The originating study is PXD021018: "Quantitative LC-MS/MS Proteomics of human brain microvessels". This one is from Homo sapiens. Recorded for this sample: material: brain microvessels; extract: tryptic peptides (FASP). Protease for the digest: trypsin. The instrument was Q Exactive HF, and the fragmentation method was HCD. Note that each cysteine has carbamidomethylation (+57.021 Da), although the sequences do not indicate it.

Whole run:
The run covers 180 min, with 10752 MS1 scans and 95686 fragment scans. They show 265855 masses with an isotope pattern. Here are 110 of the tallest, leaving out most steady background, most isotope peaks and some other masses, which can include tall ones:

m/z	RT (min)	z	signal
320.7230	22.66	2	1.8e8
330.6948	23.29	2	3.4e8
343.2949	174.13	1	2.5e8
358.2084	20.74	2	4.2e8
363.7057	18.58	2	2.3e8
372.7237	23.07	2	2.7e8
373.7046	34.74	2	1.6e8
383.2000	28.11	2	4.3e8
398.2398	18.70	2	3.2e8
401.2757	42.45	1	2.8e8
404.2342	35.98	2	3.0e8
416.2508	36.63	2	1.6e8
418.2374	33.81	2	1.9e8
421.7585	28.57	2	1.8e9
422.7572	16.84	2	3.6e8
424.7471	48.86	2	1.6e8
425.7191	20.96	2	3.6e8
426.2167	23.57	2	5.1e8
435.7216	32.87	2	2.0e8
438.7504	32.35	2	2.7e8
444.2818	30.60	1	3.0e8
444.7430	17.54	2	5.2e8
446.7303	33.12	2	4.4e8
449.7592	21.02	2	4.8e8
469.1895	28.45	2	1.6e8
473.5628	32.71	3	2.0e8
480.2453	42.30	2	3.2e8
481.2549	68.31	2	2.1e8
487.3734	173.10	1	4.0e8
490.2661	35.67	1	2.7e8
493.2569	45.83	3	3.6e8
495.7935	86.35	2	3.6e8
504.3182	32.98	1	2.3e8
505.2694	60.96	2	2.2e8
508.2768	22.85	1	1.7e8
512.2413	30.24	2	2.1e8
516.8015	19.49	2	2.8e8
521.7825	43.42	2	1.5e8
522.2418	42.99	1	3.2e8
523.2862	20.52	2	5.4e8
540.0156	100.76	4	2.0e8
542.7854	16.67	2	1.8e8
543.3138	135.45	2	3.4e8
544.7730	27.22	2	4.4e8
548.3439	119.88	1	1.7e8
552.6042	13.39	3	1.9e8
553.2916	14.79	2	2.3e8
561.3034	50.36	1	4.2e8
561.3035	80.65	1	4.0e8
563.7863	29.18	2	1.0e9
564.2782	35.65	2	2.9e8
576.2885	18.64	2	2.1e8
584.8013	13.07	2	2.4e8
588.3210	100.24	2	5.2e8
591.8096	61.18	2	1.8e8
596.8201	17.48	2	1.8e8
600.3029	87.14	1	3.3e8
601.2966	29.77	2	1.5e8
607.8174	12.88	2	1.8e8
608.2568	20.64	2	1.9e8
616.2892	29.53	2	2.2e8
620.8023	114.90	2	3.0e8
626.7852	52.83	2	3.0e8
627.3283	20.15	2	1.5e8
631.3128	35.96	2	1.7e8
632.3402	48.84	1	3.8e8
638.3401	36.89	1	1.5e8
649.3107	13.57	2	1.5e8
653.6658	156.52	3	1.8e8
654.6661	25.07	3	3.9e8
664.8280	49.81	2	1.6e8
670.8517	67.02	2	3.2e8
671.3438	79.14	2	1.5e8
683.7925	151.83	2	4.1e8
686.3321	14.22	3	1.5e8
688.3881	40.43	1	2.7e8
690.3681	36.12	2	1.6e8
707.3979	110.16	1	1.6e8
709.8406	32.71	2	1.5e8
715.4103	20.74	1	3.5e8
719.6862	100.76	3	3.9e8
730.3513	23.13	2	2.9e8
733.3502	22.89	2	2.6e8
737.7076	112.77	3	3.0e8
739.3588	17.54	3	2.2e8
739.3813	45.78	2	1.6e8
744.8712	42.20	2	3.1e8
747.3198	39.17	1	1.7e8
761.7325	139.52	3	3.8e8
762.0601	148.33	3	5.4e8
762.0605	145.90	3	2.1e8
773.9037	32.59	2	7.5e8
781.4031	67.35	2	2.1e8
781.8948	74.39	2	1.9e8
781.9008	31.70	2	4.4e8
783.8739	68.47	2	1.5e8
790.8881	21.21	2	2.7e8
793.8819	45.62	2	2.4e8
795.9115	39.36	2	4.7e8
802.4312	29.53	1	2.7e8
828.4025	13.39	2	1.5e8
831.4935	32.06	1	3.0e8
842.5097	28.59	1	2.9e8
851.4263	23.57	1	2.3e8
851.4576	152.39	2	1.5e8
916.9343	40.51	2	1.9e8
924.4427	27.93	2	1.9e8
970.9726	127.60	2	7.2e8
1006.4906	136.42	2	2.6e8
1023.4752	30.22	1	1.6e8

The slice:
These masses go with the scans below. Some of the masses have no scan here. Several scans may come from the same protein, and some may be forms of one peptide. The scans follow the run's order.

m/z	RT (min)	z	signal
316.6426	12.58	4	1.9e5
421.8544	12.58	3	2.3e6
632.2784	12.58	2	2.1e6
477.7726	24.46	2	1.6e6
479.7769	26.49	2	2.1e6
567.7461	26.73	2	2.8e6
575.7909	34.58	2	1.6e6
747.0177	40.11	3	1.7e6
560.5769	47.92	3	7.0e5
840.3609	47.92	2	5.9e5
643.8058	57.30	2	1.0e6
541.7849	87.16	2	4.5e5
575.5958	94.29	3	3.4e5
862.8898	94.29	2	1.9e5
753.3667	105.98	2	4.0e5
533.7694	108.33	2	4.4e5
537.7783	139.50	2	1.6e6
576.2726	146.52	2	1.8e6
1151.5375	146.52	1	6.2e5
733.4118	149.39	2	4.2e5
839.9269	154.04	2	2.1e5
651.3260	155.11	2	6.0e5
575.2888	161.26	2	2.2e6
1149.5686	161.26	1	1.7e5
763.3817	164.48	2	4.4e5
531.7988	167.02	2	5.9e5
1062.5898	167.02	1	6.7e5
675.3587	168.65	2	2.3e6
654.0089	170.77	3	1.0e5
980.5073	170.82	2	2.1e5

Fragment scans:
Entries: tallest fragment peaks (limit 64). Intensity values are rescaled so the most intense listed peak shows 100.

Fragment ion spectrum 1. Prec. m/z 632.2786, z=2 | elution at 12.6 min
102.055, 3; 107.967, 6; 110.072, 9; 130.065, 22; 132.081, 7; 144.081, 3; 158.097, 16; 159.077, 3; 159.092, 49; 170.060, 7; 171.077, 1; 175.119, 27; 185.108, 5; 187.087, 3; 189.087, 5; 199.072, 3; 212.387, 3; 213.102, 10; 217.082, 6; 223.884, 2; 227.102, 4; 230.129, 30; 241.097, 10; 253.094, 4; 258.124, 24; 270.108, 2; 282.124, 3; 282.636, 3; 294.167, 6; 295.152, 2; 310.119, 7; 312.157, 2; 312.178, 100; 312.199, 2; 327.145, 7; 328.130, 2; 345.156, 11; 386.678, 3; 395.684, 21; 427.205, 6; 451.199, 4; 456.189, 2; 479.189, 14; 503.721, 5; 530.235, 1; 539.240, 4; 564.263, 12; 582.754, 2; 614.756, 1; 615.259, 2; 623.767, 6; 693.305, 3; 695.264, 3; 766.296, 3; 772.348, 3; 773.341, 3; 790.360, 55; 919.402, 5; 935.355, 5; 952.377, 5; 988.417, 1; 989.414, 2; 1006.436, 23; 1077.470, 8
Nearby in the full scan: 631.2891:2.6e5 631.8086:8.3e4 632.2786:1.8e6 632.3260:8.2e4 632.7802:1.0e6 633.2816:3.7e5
Peaks accounted for: immonium E 102.06; immonium H 110.07; internal AS 159.08; immonium W 159.09; y(1) 175.12; internal SE-CO 189.09; internal SE-H2O 199.07; internal SE 217.08; internal EP 227.10; a(2) 230.13; internal HD 253.09; b(2) 258.12; y(2)-H2O 294.17; y(2)-NH3 295.15; y(2) 312.18; b(3)-H2O 327.15; b(3) 345.16; y(6)-H2O²⁺ 386.68; y(6)²⁺ 395.68; y(3) 427.21; y(7)-H2O²⁺ 451.20; b(4)-H2O 456.19; internal PEHD 479.19; y(8)²⁺ 503.72; y(9)-H2O²⁺ 530.24; y(9)²⁺ 539.24; y(4) 564.26; precursor-NH3²⁺ 623.77; y(5) 693.31; y(6)-H2O 772.35; y(6) 790.36; y(7) 919.40; b(8) 952.38; y(8)-H2O 988.42; y(8)-NH3 989.41; y(8) 1006.44; y(9) 1077.47
ID: WASEPEHDHR
Certainty: 0.99
Protein: Cytochrome c1, heme protein, mitochondrial (CYC1, P08574)

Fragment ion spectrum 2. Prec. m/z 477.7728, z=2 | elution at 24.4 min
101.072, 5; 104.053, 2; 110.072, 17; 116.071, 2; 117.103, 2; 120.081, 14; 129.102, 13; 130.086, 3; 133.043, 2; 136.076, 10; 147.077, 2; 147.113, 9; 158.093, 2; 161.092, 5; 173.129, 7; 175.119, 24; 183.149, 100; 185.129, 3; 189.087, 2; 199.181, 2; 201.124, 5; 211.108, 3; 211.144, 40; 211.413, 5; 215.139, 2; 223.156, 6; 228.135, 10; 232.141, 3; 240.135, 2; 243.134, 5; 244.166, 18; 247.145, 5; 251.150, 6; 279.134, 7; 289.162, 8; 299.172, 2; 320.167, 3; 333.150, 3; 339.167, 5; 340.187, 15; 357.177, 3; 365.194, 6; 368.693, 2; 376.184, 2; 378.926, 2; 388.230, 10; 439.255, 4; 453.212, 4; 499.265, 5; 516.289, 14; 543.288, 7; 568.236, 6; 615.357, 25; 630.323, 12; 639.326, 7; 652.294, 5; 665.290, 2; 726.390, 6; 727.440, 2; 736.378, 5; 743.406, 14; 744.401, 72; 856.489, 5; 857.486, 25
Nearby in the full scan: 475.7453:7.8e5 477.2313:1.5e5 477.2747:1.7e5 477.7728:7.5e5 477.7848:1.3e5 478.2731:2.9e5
Peaks accounted for: immonium Q 101.07; y(1)-NH3 158.09; y(1) 175.12; a(2) 183.15; b(2) 211.14; internal IE-CO 215.14; internal VQ 228.14; y(2) 232.14; internal IE 243.13; y(3) 289.16; internal EVQ-H2O 339.17; b(3) 340.19; internal EVQ 357.18; y(4) 388.23; b(4) 439.26; y(5)-NH3 499.27; y(5) 516.29; y(6) 615.36; y(7)-H2O 726.39; y(7) 744.40; y(8) 857.49
ID: PIEVQVGGR
Certainty: 0.99
Protein: Probable ATP-dependent RNA helicase DDX46 (DDX46, Q7L014)

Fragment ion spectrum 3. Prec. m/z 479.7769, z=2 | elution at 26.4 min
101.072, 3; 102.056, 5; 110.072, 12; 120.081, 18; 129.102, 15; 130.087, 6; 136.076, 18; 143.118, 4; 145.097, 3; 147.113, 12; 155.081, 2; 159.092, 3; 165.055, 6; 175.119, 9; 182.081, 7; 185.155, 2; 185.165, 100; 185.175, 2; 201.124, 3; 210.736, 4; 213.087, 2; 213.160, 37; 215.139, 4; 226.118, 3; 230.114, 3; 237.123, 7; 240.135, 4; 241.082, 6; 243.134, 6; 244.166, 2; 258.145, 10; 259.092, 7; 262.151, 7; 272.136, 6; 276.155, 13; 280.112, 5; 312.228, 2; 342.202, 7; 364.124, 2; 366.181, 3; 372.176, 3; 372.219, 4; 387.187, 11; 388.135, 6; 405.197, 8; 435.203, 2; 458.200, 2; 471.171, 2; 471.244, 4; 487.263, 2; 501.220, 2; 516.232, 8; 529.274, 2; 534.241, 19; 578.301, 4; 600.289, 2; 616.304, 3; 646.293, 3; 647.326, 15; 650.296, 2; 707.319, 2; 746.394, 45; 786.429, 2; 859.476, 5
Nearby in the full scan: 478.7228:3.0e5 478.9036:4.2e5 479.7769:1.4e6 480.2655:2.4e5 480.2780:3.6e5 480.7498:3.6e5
Peaks accounted for: immonium E 102.06; y(1)-H2O 129.10; y(1)-NH3 130.09; y(1) 147.11; a(2) 185.17; b(2) 213.16; internal IE-CO 215.14; internal EE-H2O 241.08; internal IE 243.13; y(2)-H2O 258.15; internal EE 259.09; y(2) 276.16; b(3) 312.23; internal VIE 342.20; internal IEE 372.18; y(3)-H2O 387.19; internal EEE 388.14; y(3) 405.20; internal VIEE 471.24; internal IEEE 501.22; y(4)-H2O 516.23; y(4) 534.24; y(5) 647.33; y(6) 746.39; y(7) 859.48
ID: VIVIEEEK
Certainty: 0.99
Protein: Probable ATP-dependent RNA helicase DDX46 (DDX46, Q7L014)

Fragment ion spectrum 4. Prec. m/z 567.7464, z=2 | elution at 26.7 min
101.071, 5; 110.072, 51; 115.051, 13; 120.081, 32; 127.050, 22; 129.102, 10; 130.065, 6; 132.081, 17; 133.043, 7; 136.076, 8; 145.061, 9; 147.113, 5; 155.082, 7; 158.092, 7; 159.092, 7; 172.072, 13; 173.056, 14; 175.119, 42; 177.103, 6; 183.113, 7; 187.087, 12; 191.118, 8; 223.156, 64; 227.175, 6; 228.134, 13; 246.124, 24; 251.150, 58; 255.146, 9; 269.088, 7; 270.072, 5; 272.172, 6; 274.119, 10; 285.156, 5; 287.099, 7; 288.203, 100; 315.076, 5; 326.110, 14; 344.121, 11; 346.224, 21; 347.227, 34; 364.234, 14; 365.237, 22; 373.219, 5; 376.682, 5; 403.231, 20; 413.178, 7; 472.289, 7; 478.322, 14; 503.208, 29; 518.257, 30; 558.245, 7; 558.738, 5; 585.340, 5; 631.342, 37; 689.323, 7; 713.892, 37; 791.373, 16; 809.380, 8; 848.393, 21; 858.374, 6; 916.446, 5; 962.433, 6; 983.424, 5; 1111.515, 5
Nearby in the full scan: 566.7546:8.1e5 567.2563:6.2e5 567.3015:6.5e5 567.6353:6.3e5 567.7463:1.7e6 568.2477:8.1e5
Peaks accounted for: immonium C(cam) 133.04; a(2) 145.06; y(1)-NH3 158.09; b(2) 173.06; y(1) 175.12; b(3)-H2O 269.09; b(3)-NH3 270.07; b(3) 287.10; y(2) 288.20; b(4)-H2O 326.11; b(4) 344.12; y(3) 403.23; y(4) 518.26; precursor-H2O²⁺ 558.74; y(5) 631.34; y(6) 791.37; y(7) 848.39; y(8) 962.43
ID: GDNGCLDDIR
Certainty: 0.99
Protein: Hexokinase-1 (HK1, P19367)

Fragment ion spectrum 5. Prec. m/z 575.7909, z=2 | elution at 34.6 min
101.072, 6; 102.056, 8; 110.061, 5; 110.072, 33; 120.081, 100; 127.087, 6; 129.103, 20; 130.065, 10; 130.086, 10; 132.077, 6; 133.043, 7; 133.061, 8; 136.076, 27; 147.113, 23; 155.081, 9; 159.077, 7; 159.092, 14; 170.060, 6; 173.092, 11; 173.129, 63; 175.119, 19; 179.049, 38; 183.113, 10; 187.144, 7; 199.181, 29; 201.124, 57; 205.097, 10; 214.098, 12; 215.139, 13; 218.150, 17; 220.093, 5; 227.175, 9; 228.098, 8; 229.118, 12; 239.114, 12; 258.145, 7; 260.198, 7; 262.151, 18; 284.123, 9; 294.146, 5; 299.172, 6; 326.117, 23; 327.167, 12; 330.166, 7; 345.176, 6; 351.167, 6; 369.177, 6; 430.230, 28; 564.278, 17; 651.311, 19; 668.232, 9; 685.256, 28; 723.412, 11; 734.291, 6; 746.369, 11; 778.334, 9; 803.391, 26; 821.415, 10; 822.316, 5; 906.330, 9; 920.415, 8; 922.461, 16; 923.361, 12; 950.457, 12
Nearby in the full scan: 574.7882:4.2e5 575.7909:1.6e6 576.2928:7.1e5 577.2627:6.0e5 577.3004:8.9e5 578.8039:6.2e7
Peaks accounted for: immonium F 120.08; y(1)-H2O 129.10; y(1)-NH3 130.09; y(1) 147.11; a(2) 173.13; b(2)-H2O 183.11; b(2) 201.12; y(2) 218.15; internal PDA 284.12; y(7)²⁺ 345.18; y(4) 430.23; y(8) 746.37; y(9) 803.39; y(10) 950.46
ID: SLFGGGTTPDAK
Certainty: 0.99
Protein: Hypoxia up-regulated protein 1 (HYOU1, Q9Y4L1)

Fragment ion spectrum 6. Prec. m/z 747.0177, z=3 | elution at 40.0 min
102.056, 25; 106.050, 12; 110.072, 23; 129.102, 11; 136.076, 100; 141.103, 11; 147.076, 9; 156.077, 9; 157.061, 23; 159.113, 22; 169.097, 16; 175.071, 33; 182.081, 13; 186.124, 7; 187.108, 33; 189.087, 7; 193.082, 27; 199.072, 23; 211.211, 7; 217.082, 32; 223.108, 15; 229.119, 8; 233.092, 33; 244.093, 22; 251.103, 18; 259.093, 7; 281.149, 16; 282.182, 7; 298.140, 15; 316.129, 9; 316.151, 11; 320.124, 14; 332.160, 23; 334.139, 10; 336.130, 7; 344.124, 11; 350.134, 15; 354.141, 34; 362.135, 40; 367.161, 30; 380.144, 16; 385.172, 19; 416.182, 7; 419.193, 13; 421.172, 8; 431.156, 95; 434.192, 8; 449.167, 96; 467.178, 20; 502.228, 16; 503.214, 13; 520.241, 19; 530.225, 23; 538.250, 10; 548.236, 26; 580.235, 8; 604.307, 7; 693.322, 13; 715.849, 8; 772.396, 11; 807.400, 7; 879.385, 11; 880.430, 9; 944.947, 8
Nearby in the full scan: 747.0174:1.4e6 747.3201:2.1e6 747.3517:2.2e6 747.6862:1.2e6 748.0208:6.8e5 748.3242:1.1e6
Peaks accounted for: immonium E 102.06; y(1) 106.05; immonium H 110.07; y(2)-H2O 175.07; a(2) 189.09; y(2) 193.08; b(2)-H2O 199.07; b(2) 217.08; internal GEG 244.09; internal PAL 282.18; b(3)-H2O 336.13; b(3) 354.14; b(5) 580.24; b(6) 693.32; b(14)²⁺ 715.85; b(15)²⁺ 772.40; b(16)-NH3²⁺ 807.40; b(8) 879.39; b(17)²⁺ 880.43; b(18)²⁺ 944.95
ID: TDHPEIGEGKPTPALSEEASSS
Certainty: 0.99
Protein: MICOS complex subunit MIC60 (IMMT, Q16891)

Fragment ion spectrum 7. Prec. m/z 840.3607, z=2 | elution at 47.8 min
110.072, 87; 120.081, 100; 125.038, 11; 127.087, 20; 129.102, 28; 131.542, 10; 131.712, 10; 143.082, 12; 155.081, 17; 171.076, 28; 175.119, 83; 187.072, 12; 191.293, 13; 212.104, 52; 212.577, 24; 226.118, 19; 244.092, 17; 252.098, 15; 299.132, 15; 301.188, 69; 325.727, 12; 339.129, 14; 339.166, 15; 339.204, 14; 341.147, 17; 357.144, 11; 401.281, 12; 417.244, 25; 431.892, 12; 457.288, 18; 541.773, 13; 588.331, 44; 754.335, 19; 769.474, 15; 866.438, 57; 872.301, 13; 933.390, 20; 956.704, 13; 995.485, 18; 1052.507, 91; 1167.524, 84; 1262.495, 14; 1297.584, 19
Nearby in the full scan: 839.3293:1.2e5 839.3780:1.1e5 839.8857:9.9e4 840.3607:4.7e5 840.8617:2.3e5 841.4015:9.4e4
Peaks accounted for: immonium F 120.08; internal GP-CO 127.09; y(1)-H2O 129.10; internal GP 155.08; internal GE 187.07; internal PN 212.10; internal NE 244.09; b(3)-H2O 252.10; y(3) 301.19; internal PNE 341.15; y(4) 457.29; y(5) 588.33; y(13)²⁺ 754.34; y(7) 866.44; y(8) 995.49; y(9) 1052.51; y(10) 1167.52
ID: DGPNEDGEMFMRPGK
Certainty: 0.99
Protein: Cytochrome c1, heme protein, mitochondrial (CYC1, P08574)

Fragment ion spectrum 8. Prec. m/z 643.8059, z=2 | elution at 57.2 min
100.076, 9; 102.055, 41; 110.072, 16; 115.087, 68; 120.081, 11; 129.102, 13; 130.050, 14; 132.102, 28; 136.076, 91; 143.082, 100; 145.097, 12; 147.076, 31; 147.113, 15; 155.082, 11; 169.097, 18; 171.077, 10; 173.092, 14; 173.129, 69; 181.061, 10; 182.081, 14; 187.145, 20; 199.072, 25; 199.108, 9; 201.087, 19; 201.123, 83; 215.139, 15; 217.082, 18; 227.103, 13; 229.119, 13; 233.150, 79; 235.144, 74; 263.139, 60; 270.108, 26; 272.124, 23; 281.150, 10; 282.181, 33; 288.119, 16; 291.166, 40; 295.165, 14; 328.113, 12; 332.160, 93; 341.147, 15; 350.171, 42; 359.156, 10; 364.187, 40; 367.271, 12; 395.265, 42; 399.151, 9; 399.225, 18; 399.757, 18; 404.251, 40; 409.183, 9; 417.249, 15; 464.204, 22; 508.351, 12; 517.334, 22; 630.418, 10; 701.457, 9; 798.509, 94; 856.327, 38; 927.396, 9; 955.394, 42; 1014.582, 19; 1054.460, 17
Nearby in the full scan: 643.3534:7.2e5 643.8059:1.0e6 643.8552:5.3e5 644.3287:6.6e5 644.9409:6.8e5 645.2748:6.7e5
Peaks accounted for: immonium H 110.07; y(1) 132.10; a(2) 145.10; b(2)-H2O 155.08; b(2) 173.09; y(2)-H2O 215.14; y(2) 233.15; b(3)-H2O 270.11; b(3) 288.12; b(8) 856.33; a(9) 927.40; b(9) 955.39; b(10) 1054.46
ID: ATDCVGHDVVTL
Certainty: 0.99
Protein: Hexokinase-1 (HK1, P19367)

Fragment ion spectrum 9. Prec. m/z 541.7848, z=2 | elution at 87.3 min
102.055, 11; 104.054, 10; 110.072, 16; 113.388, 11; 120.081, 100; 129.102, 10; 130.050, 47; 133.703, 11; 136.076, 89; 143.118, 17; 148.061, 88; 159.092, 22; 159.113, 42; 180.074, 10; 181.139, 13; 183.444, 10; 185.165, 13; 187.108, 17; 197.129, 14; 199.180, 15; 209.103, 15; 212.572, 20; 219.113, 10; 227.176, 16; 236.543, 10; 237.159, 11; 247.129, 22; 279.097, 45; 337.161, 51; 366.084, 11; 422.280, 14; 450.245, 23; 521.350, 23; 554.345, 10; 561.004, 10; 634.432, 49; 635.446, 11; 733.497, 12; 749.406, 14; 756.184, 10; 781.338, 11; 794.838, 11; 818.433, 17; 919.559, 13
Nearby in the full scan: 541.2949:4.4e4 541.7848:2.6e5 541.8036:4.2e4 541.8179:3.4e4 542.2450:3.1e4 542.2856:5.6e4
Peaks accounted for: immonium E 102.06; immonium H 110.07; y(1)-H2O 130.05; y(1) 148.06; immonium W 159.09; b(2) 209.10; y(2) 247.13; b(3) 337.16; b(4) 450.25; b(6) 749.41; b(7)-H2O 818.43
ID: AHQLWLSVE
Certainty: 0.99
Protein: MICOS complex subunit MIC60 (IMMT, Q16891)

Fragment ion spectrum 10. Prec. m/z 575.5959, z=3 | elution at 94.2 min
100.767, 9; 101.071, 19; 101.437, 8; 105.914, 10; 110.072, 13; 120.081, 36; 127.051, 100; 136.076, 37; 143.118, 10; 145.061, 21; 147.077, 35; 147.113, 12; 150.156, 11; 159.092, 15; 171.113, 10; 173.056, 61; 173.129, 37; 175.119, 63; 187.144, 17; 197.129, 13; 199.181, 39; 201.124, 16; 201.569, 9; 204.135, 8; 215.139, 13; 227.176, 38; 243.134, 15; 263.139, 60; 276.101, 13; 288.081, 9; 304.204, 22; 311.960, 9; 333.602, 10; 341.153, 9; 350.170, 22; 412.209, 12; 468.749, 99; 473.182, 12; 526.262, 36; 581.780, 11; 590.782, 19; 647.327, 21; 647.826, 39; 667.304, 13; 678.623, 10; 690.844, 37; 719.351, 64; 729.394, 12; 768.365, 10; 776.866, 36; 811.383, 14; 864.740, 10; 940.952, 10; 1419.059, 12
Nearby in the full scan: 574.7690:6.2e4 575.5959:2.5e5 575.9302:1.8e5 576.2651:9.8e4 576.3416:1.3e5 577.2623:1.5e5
Peaks accounted for: immonium F 120.08; a(2) 145.06; b(2) 173.06; internal SL-CO 173.13; y(1) 175.12; internal SL 201.12; internal LE-CO 215.14; internal LE 243.13; b(3) 288.08; y(6)²⁺ 412.21; y(7)²⁺ 468.75; y(8)²⁺ 526.26; y(9)-H2O²⁺ 581.78; y(9)²⁺ 590.78; y(10)²⁺ 647.33; y(5) 667.30; y(11)²⁺ 690.84; y(12)²⁺ 719.35; y(13)²⁺ 776.87
ID: GDDGSLEDIRTEFDR
Certainty: 0.99
Protein: Hexokinase-1 (HK1, P19367)

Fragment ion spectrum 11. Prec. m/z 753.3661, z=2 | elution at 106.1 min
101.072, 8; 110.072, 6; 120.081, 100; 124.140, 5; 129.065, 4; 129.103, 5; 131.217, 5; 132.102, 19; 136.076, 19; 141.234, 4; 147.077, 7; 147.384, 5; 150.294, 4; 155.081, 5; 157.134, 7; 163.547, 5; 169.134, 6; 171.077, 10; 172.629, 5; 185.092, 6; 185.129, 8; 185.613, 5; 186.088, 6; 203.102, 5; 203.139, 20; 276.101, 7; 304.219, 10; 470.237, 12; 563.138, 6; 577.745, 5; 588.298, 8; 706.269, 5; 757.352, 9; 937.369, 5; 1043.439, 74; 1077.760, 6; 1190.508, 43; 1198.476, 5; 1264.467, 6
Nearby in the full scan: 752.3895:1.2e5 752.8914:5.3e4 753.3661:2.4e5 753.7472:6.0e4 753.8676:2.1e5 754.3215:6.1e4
Peaks accounted for: immonium F 120.08; y(1) 132.10; y(2)-H2O 185.13; y(2) 203.14; b(4) 470.24; b(7) 757.35; b(10) 1043.44; b(11) 1190.51
ID: RTPDGTENGDFLAL
Certainty: 0.90
Protein: Hexokinase-1 (HK1, P19367)

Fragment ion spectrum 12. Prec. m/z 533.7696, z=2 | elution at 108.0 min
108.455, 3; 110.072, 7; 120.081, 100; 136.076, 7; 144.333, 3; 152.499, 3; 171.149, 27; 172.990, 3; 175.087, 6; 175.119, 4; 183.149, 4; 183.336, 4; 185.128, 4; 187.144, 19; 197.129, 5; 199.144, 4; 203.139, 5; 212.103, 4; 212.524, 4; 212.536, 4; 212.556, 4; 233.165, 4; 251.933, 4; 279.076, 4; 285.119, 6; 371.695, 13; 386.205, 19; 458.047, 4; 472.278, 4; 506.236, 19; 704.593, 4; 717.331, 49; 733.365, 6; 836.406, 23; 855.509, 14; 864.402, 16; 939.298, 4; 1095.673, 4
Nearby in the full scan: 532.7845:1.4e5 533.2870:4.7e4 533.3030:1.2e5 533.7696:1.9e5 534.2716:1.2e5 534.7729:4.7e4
Peaks accounted for: immonium F 120.08; y(2)-H2O 185.13; y(2) 203.14; internal PN 212.10; b(4) 506.24; b(6) 717.33; a(7) 836.41; b(7) 864.40
ID: RDSFPNFLA
Certainty: 0.50
Not ruled out: something unlisted (0.50)
Protein: NADH dehydrogenase [ubiquinone] 1 beta subcomplex subunit 7 (NDUFB7, P17568), if the peptide is right

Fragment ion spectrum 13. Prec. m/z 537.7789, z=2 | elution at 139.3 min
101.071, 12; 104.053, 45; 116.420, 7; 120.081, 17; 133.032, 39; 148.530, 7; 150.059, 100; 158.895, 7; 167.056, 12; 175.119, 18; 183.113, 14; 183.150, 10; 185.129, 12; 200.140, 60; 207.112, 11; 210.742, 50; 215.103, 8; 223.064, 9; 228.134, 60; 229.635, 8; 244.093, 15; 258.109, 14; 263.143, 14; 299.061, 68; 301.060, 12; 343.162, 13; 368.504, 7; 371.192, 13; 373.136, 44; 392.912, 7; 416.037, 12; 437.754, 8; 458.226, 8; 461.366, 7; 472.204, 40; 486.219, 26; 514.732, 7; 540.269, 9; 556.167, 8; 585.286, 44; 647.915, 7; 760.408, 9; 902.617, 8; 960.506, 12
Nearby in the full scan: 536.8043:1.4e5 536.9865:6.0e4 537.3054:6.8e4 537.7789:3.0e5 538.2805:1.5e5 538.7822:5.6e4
Peaks accounted for: immonium Q 101.07; immonium M 104.05; y(1) 150.06; b(2) 215.10; y(2) 263.14; b(3) 343.16; internal QEI 371.19; internal DQE 373.14; b(4) 472.20; internal DQEI 486.22; b(5) 585.29
ID: VDQEIINIM
Certainty: 0.99
Protein: NADH dehydrogenase [ubiquinone] 1 beta subcomplex subunit 10 (NDUFB10, O96000)

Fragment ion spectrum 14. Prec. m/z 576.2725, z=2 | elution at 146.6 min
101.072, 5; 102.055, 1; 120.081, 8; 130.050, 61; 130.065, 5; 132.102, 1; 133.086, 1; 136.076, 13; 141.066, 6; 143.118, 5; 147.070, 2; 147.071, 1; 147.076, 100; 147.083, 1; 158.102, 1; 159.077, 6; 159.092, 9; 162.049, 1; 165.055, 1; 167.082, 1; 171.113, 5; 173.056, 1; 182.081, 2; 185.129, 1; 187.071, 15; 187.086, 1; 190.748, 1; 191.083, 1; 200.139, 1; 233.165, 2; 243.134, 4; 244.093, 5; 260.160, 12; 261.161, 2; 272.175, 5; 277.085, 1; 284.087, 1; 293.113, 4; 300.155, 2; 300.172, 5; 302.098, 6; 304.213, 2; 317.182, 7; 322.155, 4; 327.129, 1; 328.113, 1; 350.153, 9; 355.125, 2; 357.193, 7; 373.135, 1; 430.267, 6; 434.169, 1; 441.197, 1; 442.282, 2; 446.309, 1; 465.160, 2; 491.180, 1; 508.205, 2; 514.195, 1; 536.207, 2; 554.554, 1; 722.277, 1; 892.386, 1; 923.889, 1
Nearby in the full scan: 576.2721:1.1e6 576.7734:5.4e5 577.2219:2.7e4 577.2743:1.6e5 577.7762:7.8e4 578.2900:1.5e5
Peaks accounted for: immonium Q 101.07; immonium E 102.06; y(1)-NH3 130.05; immonium Y 136.08; internal LG-CO 143.12; y(1) 147.08; a(2) 159.08; immonium W 159.09; internal LG 171.11; internal DG 173.06; b(2) 187.07; y(2)-NH3 243.13; b(3) 244.09; y(2) 260.16; internal WL-CO 272.18; internal DGE-H2O 284.09; internal EY 293.11; y(3)-NH3 300.16; internal WL 300.17; internal DGE 302.10; y(3) 317.18; b(4)-H2O 355.13; internal WLG 357.19; b(4) 373.14; y(4) 430.27; internal DGEY 465.16; b(6) 722.28; b(8) 892.39
ID: ADGEYWLGLQ
Certainty: 0.99
Protein: Microfibril-associated glycoprotein 4 (MFAP4, P55083)

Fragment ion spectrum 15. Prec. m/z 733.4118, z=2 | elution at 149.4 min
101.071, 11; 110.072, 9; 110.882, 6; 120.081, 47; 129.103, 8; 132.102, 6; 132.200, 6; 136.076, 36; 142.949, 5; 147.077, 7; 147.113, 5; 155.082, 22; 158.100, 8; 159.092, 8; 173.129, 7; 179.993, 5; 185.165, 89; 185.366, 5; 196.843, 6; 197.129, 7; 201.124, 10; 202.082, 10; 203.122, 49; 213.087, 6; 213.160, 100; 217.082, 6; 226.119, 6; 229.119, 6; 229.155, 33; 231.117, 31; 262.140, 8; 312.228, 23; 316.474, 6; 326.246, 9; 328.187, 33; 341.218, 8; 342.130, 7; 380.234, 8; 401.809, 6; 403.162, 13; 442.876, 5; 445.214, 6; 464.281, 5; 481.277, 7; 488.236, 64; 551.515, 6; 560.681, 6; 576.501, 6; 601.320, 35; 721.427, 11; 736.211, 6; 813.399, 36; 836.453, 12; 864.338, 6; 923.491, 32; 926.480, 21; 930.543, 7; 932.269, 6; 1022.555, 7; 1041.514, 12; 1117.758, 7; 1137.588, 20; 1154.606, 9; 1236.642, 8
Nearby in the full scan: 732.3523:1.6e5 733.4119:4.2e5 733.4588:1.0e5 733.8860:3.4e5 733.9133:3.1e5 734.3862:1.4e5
Peaks accounted for: y(1)-H2O 129.10; y(1) 147.11; a(2) 185.17; internal LD-CO 201.12; internal PD 213.09; b(2) 213.16; internal LD 229.12; y(2) 262.14; b(3) 312.23; internal VLD 328.19; internal PED 342.13; y(4) 488.24; y(5) 601.32; y(7) 813.40; y(8) 926.48; y(9) 1041.51; y(10) 1154.61; y(11)-NH3 1236.64
ID: LVVLDLPDLPEDK
Certainty: 0.99
Protein: Hypoxia up-regulated protein 1 (HYOU1, Q9Y4L1)

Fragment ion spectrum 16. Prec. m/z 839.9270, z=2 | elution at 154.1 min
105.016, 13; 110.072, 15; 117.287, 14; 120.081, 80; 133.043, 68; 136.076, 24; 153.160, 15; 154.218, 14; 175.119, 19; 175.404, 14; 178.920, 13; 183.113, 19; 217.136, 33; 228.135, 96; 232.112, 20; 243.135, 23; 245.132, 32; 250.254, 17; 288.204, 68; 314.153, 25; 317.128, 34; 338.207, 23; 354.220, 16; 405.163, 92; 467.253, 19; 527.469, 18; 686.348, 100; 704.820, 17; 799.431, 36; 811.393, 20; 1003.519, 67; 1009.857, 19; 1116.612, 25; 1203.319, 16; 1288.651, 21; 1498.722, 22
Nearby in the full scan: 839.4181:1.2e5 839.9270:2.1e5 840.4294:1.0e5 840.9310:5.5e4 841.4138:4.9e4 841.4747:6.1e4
Peaks accounted for: immonium F 120.08; immonium Y 136.08; y(1) 175.12; b(2) 228.14; y(2) 288.20; y(6) 686.35; y(7) 799.43; y(9) 1003.52; y(10) 1116.61; y(12) 1288.65
ID: INYGDLGFLGPEDLR
Certainty: 0.99
Protein: Hypoxia up-regulated protein 1 (HYOU1, Q9Y4L1)

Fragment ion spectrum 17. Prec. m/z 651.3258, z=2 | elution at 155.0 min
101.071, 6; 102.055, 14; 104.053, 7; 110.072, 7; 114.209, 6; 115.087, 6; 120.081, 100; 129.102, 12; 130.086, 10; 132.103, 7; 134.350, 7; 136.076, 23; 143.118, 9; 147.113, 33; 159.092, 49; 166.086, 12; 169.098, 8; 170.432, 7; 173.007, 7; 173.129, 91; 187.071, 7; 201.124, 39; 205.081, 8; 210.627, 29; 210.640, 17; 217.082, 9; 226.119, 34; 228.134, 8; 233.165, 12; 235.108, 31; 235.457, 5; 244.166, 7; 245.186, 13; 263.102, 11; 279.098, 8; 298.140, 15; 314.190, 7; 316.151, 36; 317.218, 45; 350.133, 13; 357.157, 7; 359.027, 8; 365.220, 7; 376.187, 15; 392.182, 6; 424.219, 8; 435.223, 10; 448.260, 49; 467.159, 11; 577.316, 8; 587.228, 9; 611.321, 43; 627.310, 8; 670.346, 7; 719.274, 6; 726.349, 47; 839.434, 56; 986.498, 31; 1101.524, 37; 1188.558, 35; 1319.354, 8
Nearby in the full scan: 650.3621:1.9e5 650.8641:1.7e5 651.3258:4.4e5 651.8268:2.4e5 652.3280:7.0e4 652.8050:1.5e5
Peaks accounted for: immonium M 104.05; immonium F 120.08; y(1)-H2O 129.10; y(1)-NH3 130.09; immonium Y 136.08; y(1) 147.11; a(2) 173.13; b(2) 201.12; internal DF-CO 235.11; internal DF 263.10; internal DY 279.10; b(3)-H2O 298.14; b(3) 316.15; y(3) 317.22; internal SDF 350.13; internal DFL 376.19; internal LDY 392.18; y(4) 448.26; internal DYMG 467.16; y(5) 611.32; y(6) 726.35; y(7) 839.43; y(8) 986.50; y(9) 1101.52; y(10) 1188.56
ID: ISDFLDYMGIK
Certainty: 0.99
Protein: Hexokinase-1 (HK1, P19367)

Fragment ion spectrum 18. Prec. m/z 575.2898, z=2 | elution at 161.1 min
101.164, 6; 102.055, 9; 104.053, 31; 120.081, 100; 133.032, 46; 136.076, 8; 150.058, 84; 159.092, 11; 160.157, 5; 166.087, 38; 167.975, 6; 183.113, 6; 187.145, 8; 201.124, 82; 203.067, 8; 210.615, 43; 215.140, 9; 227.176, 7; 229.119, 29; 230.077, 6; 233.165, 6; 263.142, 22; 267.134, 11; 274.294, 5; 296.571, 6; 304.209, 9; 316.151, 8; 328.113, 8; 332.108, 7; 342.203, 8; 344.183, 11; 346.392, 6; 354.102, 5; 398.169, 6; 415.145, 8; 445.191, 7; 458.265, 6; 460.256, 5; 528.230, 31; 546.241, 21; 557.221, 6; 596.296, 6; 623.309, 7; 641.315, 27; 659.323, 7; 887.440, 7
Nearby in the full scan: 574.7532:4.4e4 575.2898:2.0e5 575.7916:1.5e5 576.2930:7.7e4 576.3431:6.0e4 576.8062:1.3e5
Peaks accounted for: immonium E 102.06; immonium M 104.05; y(1) 150.06; b(2)-H2O 183.11; internal TL-CO 187.15; b(2) 201.12; internal SD 203.07; internal TL 215.14; internal LI 227.18; internal ID 229.12; y(2) 263.14; b(3) 316.15; internal SDE 332.11; internal LID 342.20; internal ETL 344.18; b(4) 445.19; b(5)-H2O 528.23; b(5) 546.24; b(6)-H2O 641.32; b(6) 659.32; b(8) 887.44
ID: LSDETLIDIM
Certainty: 0.99
Protein: Hexokinase-1 (HK1, P19367)

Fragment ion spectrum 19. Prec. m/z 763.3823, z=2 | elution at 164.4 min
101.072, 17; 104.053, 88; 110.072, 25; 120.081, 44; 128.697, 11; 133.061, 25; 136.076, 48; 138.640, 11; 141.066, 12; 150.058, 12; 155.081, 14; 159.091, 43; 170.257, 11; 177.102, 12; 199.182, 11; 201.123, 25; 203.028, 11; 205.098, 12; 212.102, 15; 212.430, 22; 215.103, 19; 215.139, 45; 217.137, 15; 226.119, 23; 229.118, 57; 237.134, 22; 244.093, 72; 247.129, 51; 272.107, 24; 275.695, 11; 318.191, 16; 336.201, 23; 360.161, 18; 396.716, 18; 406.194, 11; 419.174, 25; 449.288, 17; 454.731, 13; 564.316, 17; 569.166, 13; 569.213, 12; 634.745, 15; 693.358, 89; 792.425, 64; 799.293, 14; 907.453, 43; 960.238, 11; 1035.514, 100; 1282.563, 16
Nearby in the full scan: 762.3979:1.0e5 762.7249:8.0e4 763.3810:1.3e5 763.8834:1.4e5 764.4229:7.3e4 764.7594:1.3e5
Peaks accounted for: immonium Q 101.07; immonium M 104.05; immonium H 110.07; internal VD 215.10; y(2)-H2O 229.12; b(2) 237.13; internal DQ 244.09; y(2) 247.13; b(3)-H2O 318.19; b(3) 336.20; internal MLD 360.16; b(7)²⁺ 396.72; b(4) 449.29; b(5) 564.32; b(6) 693.36; b(7) 792.43; b(8) 907.45; b(9) 1035.51
ID: HVVLDEVDQMLDL
Certainty: 0.99
Protein: ATP-dependent RNA helicase DDX50 (DDX50, Q9BQ39)

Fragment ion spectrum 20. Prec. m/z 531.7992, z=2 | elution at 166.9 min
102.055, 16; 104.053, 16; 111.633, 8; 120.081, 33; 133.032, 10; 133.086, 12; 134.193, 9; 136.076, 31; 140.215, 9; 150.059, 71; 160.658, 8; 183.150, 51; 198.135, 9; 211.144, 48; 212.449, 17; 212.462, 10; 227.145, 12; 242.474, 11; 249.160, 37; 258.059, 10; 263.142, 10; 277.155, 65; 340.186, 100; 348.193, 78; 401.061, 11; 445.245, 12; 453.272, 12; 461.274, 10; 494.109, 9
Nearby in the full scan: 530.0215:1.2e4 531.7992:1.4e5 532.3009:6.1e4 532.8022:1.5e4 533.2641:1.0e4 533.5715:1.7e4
Peaks accounted for: immonium E 102.06; immonium M 104.05; immonium Y 136.08; y(1) 150.06; internal IP-CO 183.15; internal IP 211.14; a(2) 249.16; y(2) 263.14; b(2) 277.16; internal PIE 340.19; b(3) 348.19; internal YAIP 445.25; internal IPIE 453.27; b(4) 461.27
ID: IYAIPIEIM
Certainty: 0.98
Protein: Hexokinase-1 (HK1, P19367)

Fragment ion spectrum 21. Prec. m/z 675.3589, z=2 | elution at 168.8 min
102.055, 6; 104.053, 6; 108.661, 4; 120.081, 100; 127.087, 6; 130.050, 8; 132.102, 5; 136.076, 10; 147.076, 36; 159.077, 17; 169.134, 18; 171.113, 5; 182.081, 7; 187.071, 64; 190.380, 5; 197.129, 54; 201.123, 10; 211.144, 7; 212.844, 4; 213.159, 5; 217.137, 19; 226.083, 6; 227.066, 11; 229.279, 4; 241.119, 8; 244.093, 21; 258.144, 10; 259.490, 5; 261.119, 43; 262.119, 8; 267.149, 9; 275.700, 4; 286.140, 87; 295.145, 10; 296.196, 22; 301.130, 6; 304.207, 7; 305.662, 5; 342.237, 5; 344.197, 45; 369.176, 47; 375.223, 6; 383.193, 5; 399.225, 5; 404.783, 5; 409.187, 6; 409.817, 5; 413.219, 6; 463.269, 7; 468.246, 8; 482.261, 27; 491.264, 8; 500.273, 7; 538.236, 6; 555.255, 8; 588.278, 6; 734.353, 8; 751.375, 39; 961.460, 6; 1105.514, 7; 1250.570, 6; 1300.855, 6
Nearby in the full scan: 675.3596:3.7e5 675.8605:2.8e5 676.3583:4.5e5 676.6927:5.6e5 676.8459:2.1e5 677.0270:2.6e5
Peaks accounted for: immonium F 120.08; y(1)-NH3 130.05; y(1) 147.08; a(2) 159.08; internal VP-CO 169.13; internal AV 171.11; b(2) 187.07; internal VP 197.13; internal TV 201.12; internal VI 213.16; y(2)-NH3 244.09; a(3) 258.14; y(2) 261.12; internal FN 262.12; internal FF-CO 267.15; b(3) 286.14; internal FF 295.15; internal VPV 296.20; internal PVF 344.20; b(4) 399.23; internal FFN 409.19; b(5)-H2O 482.26; internal PVFF 491.26; b(5) 500.27; y(4) 555.26; y(6)-NH3 734.35; y(6) 751.38
ID: DAVITVPVFFNQ
Certainty: 0.99
Protein: Hypoxia up-regulated protein 1 (HYOU1, Q9Y4L1)

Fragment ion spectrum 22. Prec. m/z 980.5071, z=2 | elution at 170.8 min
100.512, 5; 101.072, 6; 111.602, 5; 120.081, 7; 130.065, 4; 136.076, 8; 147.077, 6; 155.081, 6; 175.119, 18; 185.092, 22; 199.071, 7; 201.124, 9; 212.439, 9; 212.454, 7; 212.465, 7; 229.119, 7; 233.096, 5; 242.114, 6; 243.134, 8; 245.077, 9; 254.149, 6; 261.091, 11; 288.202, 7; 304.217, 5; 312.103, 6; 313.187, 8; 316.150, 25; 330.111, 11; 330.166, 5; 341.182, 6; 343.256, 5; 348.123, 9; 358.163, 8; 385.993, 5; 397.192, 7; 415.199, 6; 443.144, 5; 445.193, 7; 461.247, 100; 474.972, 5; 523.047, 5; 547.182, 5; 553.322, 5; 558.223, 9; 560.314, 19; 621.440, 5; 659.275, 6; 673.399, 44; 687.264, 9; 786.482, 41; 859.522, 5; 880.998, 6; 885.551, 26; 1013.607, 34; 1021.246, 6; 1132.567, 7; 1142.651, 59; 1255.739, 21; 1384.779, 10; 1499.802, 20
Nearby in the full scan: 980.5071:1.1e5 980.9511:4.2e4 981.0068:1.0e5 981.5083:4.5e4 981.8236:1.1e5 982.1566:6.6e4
Peaks accounted for: immonium Q 101.07; y(1) 175.12; internal SL 201.12; internal LD 229.12; a(2) 233.10; internal EI 243.13; internal DE 245.08; b(2) 261.09; internal SLD 316.15; b(3)-H2O 330.11; b(3) 348.12; internal LDE 358.16; internal SLDE 445.19; y(5) 461.25; b(5)-H2O 558.22; y(6) 560.31; y(7) 673.40; b(6)-H2O 687.26; y(8) 786.48; y(9) 885.55; y(10) 1013.61; y(11) 1142.65; y(12) 1255.74; y(13) 1384.78; y(14) 1499.80
ID: EMSLDEIEQVILVGGATR
Certainty: 0.99
Protein: Hypoxia up-regulated protein 1 (HYOU1, Q9Y4L1)

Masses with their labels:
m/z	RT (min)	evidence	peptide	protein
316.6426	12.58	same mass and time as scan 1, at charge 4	WASEPEHDHR	CYC1
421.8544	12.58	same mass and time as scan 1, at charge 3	WASEPEHDHR	CYC1
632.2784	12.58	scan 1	WASEPEHDHR	CYC1
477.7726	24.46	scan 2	PIEVQVGGR	DDX46
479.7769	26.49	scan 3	VIVIEEEK	DDX46
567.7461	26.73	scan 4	GDNGCLDDIR	HK1
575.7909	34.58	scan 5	SLFGGGTTPDAK	HYOU1
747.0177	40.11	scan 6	TDHPEIGEGKPTPALSEEASSS	IMMT
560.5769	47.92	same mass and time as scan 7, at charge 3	DGPNEDGEMFMRPGK	CYC1
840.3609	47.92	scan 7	DGPNEDGEMFMRPGK	CYC1
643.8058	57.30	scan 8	ATDCVGHDVVTL	HK1
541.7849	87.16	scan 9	AHQLWLSVE	IMMT
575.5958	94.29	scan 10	GDDGSLEDIRTEFDR	HK1
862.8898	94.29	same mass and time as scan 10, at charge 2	GDDGSLEDIRTEFDR	HK1
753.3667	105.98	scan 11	RTPDGTENGDFLAL	HK1
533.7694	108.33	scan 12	RDSFPNFLA (only a guess)	NDUFB7, if the peptide is right
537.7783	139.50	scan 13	VDQEIINIM	NDUFB10
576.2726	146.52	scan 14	ADGEYWLGLQ	MFAP4
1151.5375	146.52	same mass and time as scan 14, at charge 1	ADGEYWLGLQ	MFAP4
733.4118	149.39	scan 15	LVVLDLPDLPEDK	HYOU1
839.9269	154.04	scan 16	INYGDLGFLGPEDLR	HYOU1
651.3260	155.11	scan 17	ISDFLDYMGIK	HK1
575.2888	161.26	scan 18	LSDETLIDIM	HK1
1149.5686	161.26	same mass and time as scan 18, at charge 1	LSDETLIDIM	HK1
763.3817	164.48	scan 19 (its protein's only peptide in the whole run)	HVVLDEVDQMLDL	DDX50 (rests on one peptide)
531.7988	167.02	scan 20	IYAIPIEIM	HK1
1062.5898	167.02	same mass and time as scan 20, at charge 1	IYAIPIEIM	HK1
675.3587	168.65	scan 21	DAVITVPVFFNQ	HYOU1
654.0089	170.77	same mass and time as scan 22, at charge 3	EMSLDEIEQVILVGGATR	HYOU1
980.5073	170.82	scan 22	EMSLDEIEQVILVGGATR	HYOU1

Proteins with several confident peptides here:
- Scans 1 and 7: 2 peptides of Cytochrome c1, heme protein, mitochondrial (CYC1, P08574). These scans cover residues 156-170 and 276-285 of its 325 residues.
- Scans 2 and 3: 2 peptides of Probable ATP-dependent RNA helicase DDX46 (DDX46, Q7L014). These scans cover residues 578-586 and 597-604 of its 1031 residues.
- Scans 4, 8, 10, 11, 17, 18 and 20: 7 peptides of Hexokinase-1 (HK1, P19367). These scans cover residues 31-40, 265-279, 518-531, 559-567, 582-592, 625-636 and 713-722 of its 917 residues.
- Scans 5, 15, 16, 21 and 22: 5 peptides of Hypoxia up-regulated protein 1 (HYOU1, Q9Y4L1). These scans cover residues 171-182, 371-388, 495-509, 583-594 and 703-715 of its 999 residues.
- Scans 6 and 9: 2 peptides of MICOS complex subunit MIC60 (IMMT, Q16891). These scans cover residues 171-192 and 566-574 of its 758 residues.